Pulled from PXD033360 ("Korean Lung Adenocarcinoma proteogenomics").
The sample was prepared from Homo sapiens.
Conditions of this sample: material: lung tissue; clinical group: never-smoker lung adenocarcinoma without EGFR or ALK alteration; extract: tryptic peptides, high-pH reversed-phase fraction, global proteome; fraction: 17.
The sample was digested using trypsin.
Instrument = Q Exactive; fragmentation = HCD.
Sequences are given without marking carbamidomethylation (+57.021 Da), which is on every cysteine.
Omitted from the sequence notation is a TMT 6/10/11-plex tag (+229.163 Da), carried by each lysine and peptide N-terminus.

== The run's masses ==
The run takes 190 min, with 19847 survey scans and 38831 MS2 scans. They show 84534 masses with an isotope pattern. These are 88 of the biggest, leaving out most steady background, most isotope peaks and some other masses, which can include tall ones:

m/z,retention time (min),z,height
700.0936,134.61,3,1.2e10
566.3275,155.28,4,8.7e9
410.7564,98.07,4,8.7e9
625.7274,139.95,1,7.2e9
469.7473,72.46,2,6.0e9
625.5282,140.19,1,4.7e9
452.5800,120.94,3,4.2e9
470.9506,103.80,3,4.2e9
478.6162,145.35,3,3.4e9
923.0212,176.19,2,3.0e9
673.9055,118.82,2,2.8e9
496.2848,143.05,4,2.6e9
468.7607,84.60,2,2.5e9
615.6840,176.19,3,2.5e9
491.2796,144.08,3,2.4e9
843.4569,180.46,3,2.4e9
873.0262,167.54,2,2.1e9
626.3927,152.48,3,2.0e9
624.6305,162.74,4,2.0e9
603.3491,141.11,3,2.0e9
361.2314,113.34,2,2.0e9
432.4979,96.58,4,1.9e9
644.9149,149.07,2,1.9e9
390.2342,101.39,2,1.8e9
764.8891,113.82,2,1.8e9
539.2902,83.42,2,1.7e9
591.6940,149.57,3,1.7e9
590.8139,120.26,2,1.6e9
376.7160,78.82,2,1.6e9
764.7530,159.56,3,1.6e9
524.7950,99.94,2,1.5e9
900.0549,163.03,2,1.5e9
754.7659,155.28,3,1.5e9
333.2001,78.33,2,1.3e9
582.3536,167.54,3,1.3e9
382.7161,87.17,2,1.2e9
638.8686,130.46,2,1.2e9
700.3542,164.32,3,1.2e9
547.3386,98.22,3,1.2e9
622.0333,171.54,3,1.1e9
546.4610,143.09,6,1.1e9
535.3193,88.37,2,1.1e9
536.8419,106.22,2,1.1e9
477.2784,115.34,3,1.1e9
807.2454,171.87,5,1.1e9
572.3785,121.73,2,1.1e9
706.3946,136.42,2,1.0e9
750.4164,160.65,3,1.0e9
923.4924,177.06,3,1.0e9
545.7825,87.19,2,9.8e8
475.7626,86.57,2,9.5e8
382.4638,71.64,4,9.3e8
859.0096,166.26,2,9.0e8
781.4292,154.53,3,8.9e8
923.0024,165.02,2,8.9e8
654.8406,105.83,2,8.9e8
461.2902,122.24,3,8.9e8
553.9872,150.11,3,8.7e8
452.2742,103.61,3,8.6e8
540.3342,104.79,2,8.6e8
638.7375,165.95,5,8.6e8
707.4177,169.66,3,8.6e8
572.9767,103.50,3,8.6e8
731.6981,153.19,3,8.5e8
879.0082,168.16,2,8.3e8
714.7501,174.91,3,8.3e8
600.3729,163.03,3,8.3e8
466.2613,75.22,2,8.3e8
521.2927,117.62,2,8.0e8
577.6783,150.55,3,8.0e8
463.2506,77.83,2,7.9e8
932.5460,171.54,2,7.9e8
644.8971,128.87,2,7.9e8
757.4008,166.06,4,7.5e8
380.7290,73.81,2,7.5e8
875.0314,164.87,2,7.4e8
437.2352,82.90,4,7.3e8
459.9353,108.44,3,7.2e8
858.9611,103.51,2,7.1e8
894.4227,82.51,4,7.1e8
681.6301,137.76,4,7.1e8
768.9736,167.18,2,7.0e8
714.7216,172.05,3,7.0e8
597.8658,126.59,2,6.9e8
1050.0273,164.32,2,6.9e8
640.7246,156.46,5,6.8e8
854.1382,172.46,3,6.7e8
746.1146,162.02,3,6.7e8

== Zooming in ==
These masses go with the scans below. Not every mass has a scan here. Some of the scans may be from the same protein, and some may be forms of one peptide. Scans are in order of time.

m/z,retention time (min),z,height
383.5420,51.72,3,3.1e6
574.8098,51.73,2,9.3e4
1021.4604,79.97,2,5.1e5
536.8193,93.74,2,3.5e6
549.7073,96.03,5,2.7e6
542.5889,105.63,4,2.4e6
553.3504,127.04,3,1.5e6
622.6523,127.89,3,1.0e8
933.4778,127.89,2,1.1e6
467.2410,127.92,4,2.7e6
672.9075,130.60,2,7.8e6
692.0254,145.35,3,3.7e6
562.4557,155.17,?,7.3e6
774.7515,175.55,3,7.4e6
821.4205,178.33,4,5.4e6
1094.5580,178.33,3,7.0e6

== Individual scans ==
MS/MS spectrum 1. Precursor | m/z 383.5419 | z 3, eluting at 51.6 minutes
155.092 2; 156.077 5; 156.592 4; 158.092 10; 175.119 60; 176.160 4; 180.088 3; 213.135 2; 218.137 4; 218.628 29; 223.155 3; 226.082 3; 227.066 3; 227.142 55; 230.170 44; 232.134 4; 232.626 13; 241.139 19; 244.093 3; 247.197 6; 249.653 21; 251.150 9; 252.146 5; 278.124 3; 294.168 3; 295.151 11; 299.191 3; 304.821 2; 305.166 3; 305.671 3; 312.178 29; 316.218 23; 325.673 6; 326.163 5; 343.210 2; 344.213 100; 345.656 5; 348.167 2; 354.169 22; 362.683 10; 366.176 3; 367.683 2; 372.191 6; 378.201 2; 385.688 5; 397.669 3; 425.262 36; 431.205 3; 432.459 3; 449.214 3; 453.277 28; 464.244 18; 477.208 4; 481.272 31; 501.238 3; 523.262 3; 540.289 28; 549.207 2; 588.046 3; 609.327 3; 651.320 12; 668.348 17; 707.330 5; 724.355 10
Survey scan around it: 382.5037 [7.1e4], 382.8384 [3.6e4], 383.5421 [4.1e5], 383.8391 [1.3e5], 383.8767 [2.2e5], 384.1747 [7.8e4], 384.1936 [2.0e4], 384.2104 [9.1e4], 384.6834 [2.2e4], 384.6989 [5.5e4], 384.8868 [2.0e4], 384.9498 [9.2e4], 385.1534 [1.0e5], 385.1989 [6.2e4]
Putative peptide: NHQDLHR (0.99)
Annotation: 175.119 = y(1), 312.178 = y(2), 156.592 = y(2)++, 425.262 = y(3), 213.135 = y(3)++, 540.289 = y(4), 668.348 = y(5), 344.213 = b(1), 481.272 = b(2), 241.139 = b(2)++, 609.327 = b(3), 305.166 = b(3)++, 724.355 = b(4), 362.683 = b(4)++, 158.092 = y(1)-NH3, 294.168 = y(2)-H2O, 295.151 = y(2)-NH3, 523.262 = y(4)-NH3, 651.320 = y(5)-NH3, 325.673 = y(5)-H2O++, 326.163 = y(5)-NH3++, 464.244 = b(2)-NH3, 232.134 = b(2)-H2O++, 232.626 = b(2)-NH3++, 707.330 = b(4)-NH3, 354.169 = b(4)-NH3++, 316.218 = a(1), 453.277 = a(2), 223.155 = int. LH-CO, 244.093 = int. QD, 251.150 = int. LH, 366.176 = int. DLH, 230.170 = cleaved tag

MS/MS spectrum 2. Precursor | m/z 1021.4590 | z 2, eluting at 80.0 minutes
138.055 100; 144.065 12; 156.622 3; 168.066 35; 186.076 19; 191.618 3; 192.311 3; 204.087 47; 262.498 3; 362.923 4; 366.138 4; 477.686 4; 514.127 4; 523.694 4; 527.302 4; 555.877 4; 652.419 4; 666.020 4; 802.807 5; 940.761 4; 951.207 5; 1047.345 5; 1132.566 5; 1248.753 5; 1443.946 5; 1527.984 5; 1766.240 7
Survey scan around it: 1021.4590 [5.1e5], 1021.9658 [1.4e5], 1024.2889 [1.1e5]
Putative peptide: none found

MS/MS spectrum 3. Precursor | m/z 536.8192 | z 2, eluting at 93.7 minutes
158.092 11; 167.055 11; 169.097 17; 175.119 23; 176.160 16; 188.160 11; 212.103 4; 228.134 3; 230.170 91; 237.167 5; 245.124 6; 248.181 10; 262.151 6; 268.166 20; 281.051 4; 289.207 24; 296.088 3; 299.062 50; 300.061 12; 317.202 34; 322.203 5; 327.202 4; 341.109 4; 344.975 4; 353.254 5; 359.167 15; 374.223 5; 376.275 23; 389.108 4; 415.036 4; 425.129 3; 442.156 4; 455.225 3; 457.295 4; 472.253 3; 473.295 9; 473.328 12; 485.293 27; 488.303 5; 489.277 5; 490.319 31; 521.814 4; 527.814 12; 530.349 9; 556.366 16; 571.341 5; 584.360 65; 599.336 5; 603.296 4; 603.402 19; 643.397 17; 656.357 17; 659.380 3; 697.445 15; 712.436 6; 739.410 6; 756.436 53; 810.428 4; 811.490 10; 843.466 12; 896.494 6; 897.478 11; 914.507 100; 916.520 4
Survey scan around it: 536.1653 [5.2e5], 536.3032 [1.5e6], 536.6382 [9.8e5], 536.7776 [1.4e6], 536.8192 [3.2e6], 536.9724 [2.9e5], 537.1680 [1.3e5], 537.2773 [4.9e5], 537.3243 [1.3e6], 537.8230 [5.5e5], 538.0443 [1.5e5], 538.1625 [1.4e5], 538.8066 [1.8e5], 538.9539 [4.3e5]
Putative peptide: SPAVINSR (0.99)
Annotation: 175.119 = y(1), 262.151 = y(2), 489.277 = y(4), 659.380 = y(6), 756.436 = y(7), 317.202 = b(1), 485.293 = b(3), 584.360 = b(4), 697.445 = b(5), 811.490 = b(6), 158.092 = y(1)-NH3, 245.124 = y(2)-NH3, 359.167 = y(3)-NH3, 472.253 = y(4)-NH3, 739.410 = y(7)-NH3, 289.207 = a(1), 457.295 = a(3), 556.366 = a(4), 527.814 = prec-H2O++, 268.166 = int. PAV, 327.202 = int. VIN, 230.170 = cleaved tag

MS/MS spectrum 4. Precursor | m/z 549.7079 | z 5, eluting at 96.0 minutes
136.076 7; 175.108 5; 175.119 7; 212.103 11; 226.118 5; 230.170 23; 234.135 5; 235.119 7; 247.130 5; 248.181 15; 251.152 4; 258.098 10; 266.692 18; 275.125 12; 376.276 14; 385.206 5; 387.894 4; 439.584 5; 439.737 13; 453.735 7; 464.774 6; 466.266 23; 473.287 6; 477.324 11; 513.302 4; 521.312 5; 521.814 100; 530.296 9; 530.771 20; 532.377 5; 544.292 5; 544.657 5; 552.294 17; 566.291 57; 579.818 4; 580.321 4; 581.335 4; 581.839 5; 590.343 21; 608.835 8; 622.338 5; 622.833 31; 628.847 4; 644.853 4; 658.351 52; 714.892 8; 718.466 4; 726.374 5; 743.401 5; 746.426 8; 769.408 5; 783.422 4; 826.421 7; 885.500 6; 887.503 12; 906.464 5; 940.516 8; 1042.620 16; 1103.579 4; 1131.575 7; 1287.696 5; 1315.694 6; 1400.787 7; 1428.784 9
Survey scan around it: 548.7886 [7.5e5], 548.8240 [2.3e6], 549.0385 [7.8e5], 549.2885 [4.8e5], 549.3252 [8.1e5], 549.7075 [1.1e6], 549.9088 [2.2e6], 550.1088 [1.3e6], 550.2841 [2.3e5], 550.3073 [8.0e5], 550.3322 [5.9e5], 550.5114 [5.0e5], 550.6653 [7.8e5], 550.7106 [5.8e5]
Putative peptide: RDQNYPGAIAIHHPNVAEKR (0.99)
Annotation: 175.119 = y(1), 532.377 = y(2), 266.692 = y(2)++, 473.287 = y(6)++, 1042.620 = y(7), 521.814 = y(7)++, 590.343 = y(8)++, 439.584 = y(9)+++, 581.335 = y(14)+++, 251.152 = b(2)++, 743.401 = b(4), 906.464 = b(5), 453.735 = b(5)++, 530.771 = b(7)++, 1131.575 = b(8), 566.291 = b(8)++, 622.833 = b(9)++, 1315.694 = b(10), 658.351 = b(10)++, 1428.784 = b(11), 714.892 = b(11)++, 783.422 = b(12)++, 464.774 = y(6)-NH3++, 513.302 = y(7)-NH3++, 726.374 = b(4)-NH3, 1103.579 = a(8), 1287.696 = a(10), 1400.787 = a(11), 212.103 = int. PN, 226.118 = int. PGA, 235.119 = int. HP, 247.130 = int. HH-CO, 275.125 = int. HH, 136.076 = immonium Y, 230.170 = cleaved tag

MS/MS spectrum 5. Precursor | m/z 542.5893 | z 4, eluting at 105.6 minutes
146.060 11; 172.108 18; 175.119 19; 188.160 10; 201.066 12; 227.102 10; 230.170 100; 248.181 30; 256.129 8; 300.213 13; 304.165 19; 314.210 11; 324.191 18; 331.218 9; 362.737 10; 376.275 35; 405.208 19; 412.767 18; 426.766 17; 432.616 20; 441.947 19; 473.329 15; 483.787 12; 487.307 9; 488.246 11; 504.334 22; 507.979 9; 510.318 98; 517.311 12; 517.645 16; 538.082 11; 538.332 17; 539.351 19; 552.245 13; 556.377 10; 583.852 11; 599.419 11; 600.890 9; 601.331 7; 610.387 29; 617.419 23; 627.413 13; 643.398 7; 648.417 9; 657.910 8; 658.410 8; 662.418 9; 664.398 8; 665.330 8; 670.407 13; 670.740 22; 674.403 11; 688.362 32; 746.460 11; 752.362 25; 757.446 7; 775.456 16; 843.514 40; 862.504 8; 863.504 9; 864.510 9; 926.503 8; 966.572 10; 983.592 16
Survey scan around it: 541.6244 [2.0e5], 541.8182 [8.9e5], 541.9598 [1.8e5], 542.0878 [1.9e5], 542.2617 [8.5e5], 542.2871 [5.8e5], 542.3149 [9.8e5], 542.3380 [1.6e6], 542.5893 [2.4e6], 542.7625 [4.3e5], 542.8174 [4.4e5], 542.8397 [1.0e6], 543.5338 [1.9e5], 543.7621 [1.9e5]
Putative peptide: RGLAPQNKPELQK via the M+1 peak (0.99)
Annotation: 376.275 = y(1), 504.334 = y(2), 617.419 = y(3), 746.460 = y(4), 843.514 = y(5), 600.890 = y(6)++, 657.910 = y(7)++, 556.377 = b(3), 627.413 = b(4), 314.210 = b(4)++, 362.737 = b(5)++, 426.766 = b(6)++, 966.572 = b(7), 483.787 = b(7)++, 662.418 = b(8)++, 441.947 = b(8)+++, 517.311 = b(10)+++, 487.307 = y(2)-NH3, 539.351 = b(3)-NH3, 610.387 = b(4)-NH3, 599.419 = a(4), 538.082 = prec-NH3++++, 230.170 = cleaved tag, 517.645 = b(10)+++ iso1, 538.332 = prec-NH3++++ iso1, 658.410 = y(7)++ iso1

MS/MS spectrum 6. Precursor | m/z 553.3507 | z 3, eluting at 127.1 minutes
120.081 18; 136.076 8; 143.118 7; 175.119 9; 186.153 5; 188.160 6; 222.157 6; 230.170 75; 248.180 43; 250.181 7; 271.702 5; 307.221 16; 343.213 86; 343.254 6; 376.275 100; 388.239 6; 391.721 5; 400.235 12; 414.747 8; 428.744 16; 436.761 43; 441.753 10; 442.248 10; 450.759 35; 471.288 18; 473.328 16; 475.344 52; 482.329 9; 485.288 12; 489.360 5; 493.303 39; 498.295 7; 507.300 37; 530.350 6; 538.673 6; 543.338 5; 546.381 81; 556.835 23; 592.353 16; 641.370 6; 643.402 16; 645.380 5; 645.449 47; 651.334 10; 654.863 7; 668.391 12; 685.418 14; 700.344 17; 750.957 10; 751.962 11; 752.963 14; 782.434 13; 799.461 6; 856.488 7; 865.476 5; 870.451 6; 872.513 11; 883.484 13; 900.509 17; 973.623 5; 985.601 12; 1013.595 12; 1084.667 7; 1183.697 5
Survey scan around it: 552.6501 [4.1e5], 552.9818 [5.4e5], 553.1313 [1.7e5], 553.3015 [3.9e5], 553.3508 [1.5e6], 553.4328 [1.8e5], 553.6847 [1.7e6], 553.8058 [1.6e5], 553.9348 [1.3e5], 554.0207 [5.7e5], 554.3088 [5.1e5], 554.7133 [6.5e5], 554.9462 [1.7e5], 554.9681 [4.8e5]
Putative peptide: LRADNTLVAVK (0.99)
Annotation: 376.275 = y(1), 475.344 = y(2), 546.381 = y(3), 645.449 = y(4), 973.623 = y(7), 343.254 = b(1), 250.181 = b(2)++, 685.418 = b(4), 343.213 = b(4)++, 799.461 = b(5), 400.235 = b(5)++, 900.509 = b(6), 450.759 = b(6)++, 1013.595 = b(7), 507.300 = b(7)++, 556.835 = b(8)++, 1183.697 = b(9), 592.353 = b(9)++, 482.329 = b(2)-NH3, 668.391 = b(4)-NH3, 782.434 = b(5)-NH3, 391.721 = b(5)-NH3++, 883.484 = b(6)-NH3, 441.753 = b(6)-H2O++, 442.248 = b(6)-NH3++, 498.295 = b(7)-H2O++, 872.513 = a(6), 985.601 = a(7), 230.170 = cleaved tag

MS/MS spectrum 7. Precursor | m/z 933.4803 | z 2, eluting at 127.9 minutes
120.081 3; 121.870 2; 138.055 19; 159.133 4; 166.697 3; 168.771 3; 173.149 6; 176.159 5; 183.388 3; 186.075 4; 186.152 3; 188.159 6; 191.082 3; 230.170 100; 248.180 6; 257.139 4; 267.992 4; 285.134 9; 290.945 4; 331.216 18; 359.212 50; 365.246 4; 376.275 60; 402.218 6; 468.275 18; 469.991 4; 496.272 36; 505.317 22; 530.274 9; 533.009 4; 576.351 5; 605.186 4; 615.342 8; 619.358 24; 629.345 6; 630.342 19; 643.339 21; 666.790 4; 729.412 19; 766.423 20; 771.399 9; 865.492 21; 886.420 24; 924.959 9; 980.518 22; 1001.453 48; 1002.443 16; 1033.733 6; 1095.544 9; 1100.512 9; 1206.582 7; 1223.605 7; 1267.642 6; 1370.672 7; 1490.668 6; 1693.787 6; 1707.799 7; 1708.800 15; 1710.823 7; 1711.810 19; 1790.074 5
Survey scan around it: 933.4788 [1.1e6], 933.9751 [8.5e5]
Putative peptide: EHFQDDVFNEK (0.90)
Annotation: 376.275 = y(1), 505.317 = y(2), 619.358 = y(3), 766.423 = y(4), 865.492 = y(5), 980.518 = y(6), 1095.544 = y(7), 1223.605 = y(8), 1370.672 = y(9), 359.212 = b(1), 496.272 = b(2), 643.339 = b(3), 771.399 = b(4), 886.420 = b(5), 1001.453 = b(6), 1100.512 = b(7), 1490.668 = b(10), 1206.582 = y(8)-NH3, 331.216 = a(1), 468.275 = a(2), 615.342 = a(3), 924.959 = prec-NH3++, 257.139 = int. HF-CO, 285.134 = int. HF, 120.081 = immonium F, 230.170 = cleaved tag

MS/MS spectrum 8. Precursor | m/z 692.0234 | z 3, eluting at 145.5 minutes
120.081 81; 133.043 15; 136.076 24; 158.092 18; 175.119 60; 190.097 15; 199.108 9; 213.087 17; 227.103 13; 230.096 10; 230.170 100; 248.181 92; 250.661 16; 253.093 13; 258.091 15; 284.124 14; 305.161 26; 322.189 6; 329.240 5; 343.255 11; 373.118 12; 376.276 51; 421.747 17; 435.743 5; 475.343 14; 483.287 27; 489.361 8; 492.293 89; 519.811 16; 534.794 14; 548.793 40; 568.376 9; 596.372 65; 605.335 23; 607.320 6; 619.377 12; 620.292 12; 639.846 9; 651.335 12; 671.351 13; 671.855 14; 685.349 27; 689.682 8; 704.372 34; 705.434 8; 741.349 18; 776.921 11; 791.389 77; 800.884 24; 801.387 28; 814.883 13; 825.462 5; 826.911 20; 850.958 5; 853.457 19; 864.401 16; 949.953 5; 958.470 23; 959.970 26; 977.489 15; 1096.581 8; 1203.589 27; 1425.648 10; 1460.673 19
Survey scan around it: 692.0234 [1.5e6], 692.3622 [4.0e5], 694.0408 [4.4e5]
Putative peptide: GGRLPCPELCPDAVFR via the M+1 peak (0.99)
Annotation: 175.119 = y(1), 322.189 = y(2), 492.293 = y(4), 607.320 = y(5), 704.372 = y(6), 864.401 = y(7), 977.489 = y(8), 1203.589 = y(10), 1460.673 = y(12), 250.661 = b(3)++, 435.743 = b(6)++, 1096.581 = b(8), 548.793 = b(8)++, 605.335 = b(9)++, 685.349 = b(10)++, 791.389 = b(12)++, 826.911 = b(13)++, 158.092 = y(1)-NH3, 305.161 = y(2)-NH3, 483.287 = b(3)-NH3, 596.372 = b(4)-NH3, 853.457 = b(6)-NH3, 199.108 = int. PE-CO, 213.087 = int. PD, 227.103 = int. PE, 230.096 = int. PC-CO, 258.091 = int. PC, 284.124 = int. PDA, 373.118 = int. CPD, 120.081 = immonium F, 133.043 = immonium C(cam), 230.170 = cleaved tag

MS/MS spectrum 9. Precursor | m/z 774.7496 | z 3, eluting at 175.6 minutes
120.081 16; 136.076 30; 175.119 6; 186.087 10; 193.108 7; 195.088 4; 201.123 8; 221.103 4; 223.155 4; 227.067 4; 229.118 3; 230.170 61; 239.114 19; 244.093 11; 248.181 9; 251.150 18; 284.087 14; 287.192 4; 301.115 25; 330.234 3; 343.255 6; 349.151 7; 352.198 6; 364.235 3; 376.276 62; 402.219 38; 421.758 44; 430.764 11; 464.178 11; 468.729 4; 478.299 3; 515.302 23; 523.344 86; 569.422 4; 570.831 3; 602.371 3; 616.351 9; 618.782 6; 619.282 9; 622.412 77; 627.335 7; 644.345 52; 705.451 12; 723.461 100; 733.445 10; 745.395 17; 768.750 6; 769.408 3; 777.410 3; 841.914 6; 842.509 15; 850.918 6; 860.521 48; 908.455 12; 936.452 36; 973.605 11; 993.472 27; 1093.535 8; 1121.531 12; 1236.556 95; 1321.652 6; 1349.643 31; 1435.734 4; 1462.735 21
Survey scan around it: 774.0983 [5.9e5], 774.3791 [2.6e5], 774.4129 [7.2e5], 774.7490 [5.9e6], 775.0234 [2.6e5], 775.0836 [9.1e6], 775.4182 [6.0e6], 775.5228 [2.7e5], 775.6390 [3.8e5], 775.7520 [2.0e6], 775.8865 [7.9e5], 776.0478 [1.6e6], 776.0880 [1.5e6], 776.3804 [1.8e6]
Putative peptide: GDLEEYGQDLLHTVFK (0.99)
Annotation: 376.276 = y(1), 523.344 = y(2), 622.412 = y(3), 723.461 = y(4), 860.521 = y(5), 430.764 = y(5)++, 973.605 = y(6), 287.192 = b(1), 402.219 = b(2), 515.302 = b(3), 644.345 = b(4), 936.452 = b(6), 993.472 = b(7), 1121.531 = b(8), 1236.556 = b(9), 1349.643 = b(10), 1462.735 = b(11), 850.918 = b(13)++, 705.451 = y(4)-H2O, 842.509 = y(5)-H2O, 421.758 = y(5)-H2O++, 478.299 = y(6)-H2O++, 841.914 = b(13)-H2O++, 616.351 = a(4), 908.455 = a(6), 1093.535 = a(8), 1321.652 = a(10), 768.750 = prec-H2O+++, 186.087 = int. GQ, 201.123 = int. TV, 221.103 = int. HT-H2O, 223.155 = int. LH-CO, 229.118 = int. DL, 239.114 = int. HT, 244.093 = int. QD, 251.150 = int. LH, 301.115 = int. GQD, 349.151 = int. YGQ, 352.198 = int. LHT, 364.235 = int. LLH, 464.178 = int. YGQD, 120.081 = immonium F, 136.076 = immonium Y, 230.170 = cleaved tag

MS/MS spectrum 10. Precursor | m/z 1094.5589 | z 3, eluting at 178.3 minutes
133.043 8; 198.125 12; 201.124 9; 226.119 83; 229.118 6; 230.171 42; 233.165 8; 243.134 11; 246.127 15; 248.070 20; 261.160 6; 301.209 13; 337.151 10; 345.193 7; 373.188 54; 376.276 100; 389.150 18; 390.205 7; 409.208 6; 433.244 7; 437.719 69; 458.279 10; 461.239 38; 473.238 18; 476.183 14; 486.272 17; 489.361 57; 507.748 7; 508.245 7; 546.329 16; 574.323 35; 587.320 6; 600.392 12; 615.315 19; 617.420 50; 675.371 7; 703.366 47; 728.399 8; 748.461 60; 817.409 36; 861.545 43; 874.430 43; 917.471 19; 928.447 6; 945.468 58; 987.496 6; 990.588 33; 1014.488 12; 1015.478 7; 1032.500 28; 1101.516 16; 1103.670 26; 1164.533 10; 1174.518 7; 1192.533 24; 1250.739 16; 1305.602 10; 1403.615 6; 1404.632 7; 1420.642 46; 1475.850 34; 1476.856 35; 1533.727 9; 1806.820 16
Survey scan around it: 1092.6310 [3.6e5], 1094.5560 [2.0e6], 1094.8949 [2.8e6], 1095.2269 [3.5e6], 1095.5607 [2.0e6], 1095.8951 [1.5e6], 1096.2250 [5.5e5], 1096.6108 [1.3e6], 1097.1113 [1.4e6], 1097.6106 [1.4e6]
Putative peptide: ACIENGASCIDISGEPQFLELMQLK (0.99)
Annotation: 376.276 = y(1), 489.361 = y(2), 617.420 = y(3), 748.461 = y(4), 861.545 = y(5), 990.588 = y(6), 1103.670 = y(7), 1250.739 = y(8), 1475.850 = y(10), 301.209 = b(1), 461.239 = b(2), 574.323 = b(3), 703.366 = b(4), 817.409 = b(5), 874.430 = b(6), 945.468 = b(7), 1032.500 = b(8), 1192.533 = b(9), 1420.642 = b(11), 1533.727 = b(12), 1806.820 = b(15), 600.392 = y(3)-NH3, 928.447 = b(7)-NH3, 1014.488 = b(8)-H2O, 1015.478 = b(8)-NH3, 1174.518 = b(9)-H2O, 1403.615 = b(11)-NH3, 433.244 = a(2), 546.329 = a(3), 675.371 = a(4), 917.471 = a(7), 1164.533 = a(9), 198.125 = int. PQ-CO, 201.124 = int. IS, 226.119 = int. PQ, 229.118 = int. ID, 233.165 = int. FL-CO, 243.134 = int. IE, 248.070 = int. SC, 261.160 = int. FL, 373.188 = int. PQF, 389.150 = int. CID, 390.205 = int. FLE, 476.183 = int. SCID, 486.272 = int. PQFL, 615.315 = int. PQFLE, 728.399 = int. PQFLEL, 133.043 = immonium C(cam), 230.171 = cleaved tag, 1476.856 = y(10) iso1

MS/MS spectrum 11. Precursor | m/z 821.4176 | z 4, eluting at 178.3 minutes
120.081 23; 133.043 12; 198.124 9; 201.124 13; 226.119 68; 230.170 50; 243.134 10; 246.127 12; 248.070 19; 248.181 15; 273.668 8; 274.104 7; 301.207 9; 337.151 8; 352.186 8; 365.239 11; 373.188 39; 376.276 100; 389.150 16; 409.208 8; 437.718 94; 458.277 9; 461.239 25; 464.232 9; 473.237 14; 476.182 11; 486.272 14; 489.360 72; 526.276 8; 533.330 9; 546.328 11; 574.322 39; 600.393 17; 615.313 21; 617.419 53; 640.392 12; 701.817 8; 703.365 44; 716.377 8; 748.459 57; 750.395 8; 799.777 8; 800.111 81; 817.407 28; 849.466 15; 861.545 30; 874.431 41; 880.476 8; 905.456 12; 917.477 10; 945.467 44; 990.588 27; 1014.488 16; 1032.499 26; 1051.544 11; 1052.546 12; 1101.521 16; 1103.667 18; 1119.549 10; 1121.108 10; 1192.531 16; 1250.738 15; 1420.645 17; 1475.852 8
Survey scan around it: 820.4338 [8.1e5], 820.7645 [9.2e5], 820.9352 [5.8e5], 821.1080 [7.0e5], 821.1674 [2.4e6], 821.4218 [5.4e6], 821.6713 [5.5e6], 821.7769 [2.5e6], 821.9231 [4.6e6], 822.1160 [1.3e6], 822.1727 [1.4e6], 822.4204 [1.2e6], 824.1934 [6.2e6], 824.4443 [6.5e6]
Putative peptide: ACIENGASCIDISGEPQFLELMQLK via the M+1 peak (0.85) / ACIENGASCIDISGEPQ[Deamidated]FLELMQLK (0.15)
Annotation for the leading candidate: 376.276 = y(1), 489.360 = y(2), 617.419 = y(3), 748.459 = y(4), 861.545 = y(5), 990.588 = y(6), 1103.667 = y(7), 1250.738 = y(8), 1475.852 = y(10), 301.207 = b(1), 461.239 = b(2), 574.322 = b(3), 703.365 = b(4), 817.407 = b(5), 874.431 = b(6), 945.467 = b(7), 1032.499 = b(8), 1192.531 = b(9), 1420.645 = b(11), 600.393 = y(3)-NH3, 1014.488 = b(8)-H2O, 546.328 = a(3), 917.477 = a(7), 198.124 = int. PQ-CO, 201.124 = int. IS, 226.119 = int. PQ, 243.134 = int. IE, 248.070 = int. SC, 274.104 = int. SGE, 373.188 = int. PQF, 389.150 = int. CID, 476.182 = int. SCID, 486.272 = int. PQFL, 615.313 = int. PQFLE, 120.081 = immonium F, 133.043 = immonium C(cam), 230.170 = cleaved tag

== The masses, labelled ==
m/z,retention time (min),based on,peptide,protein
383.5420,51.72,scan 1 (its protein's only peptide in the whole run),NHQDLHR,FAM107B (rests on one peptide)
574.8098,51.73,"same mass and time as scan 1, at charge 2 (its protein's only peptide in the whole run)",NHQDLHR,FAM107B (rests on one peptide)
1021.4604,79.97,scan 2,no label,-
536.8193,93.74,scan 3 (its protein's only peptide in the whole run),SPAVINSR,PRSS2 (rests on one peptide)
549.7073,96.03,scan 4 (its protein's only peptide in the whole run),RDQNYPGAIAIHHPNVAEKR,"Protease 1 (P15636) of Achromobacter lyticus, a contaminant (rests on one peptide)"
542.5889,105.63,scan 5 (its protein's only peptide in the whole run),RGLAPQNKPELQK via the M+1 peak,FAM107B (rests on one peptide)
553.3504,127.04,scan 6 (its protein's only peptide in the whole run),LRADNTLVAVK,FES (rests on one peptide)
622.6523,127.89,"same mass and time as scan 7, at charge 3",EHFQDDVFNEK,NAMPT
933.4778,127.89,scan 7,EHFQDDVFNEK,NAMPT
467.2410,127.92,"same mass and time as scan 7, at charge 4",EHFQDDVFNEK,NAMPT
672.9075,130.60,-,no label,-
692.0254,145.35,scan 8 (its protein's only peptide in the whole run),GGRLPCPELCPDAVFR via the M+1 peak,FES (rests on one peptide)
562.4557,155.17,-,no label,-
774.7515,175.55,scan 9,GDLEEYGQDLLHTVFK,NAMPT
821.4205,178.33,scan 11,ACIENGASCIDISGEPQFLELMQLK via the M+1 peak,SCCPDH
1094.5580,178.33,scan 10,ACIENGASCIDISGEPQFLELMQLK,SCCPDH

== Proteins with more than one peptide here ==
- Scans 1 and 5: 2 peptides of Protein FAM107B (FAM107B, Q9H098). These scans cover residues 29-35 and 43-55 of its 131 residues.
- Scans 6 and 8: 2 peptides of Tyrosine-protein kinase Fes/Fps (FES, P07332). These scans cover residues 580-590 and 776-791 of its 822 residues.
- Scans 7 and 9: 2 peptides of Nicotinamide phosphoribosyltransferase (NAMPT, P43490). These scans cover residues 89-99 and 448-463 of its 491 residues.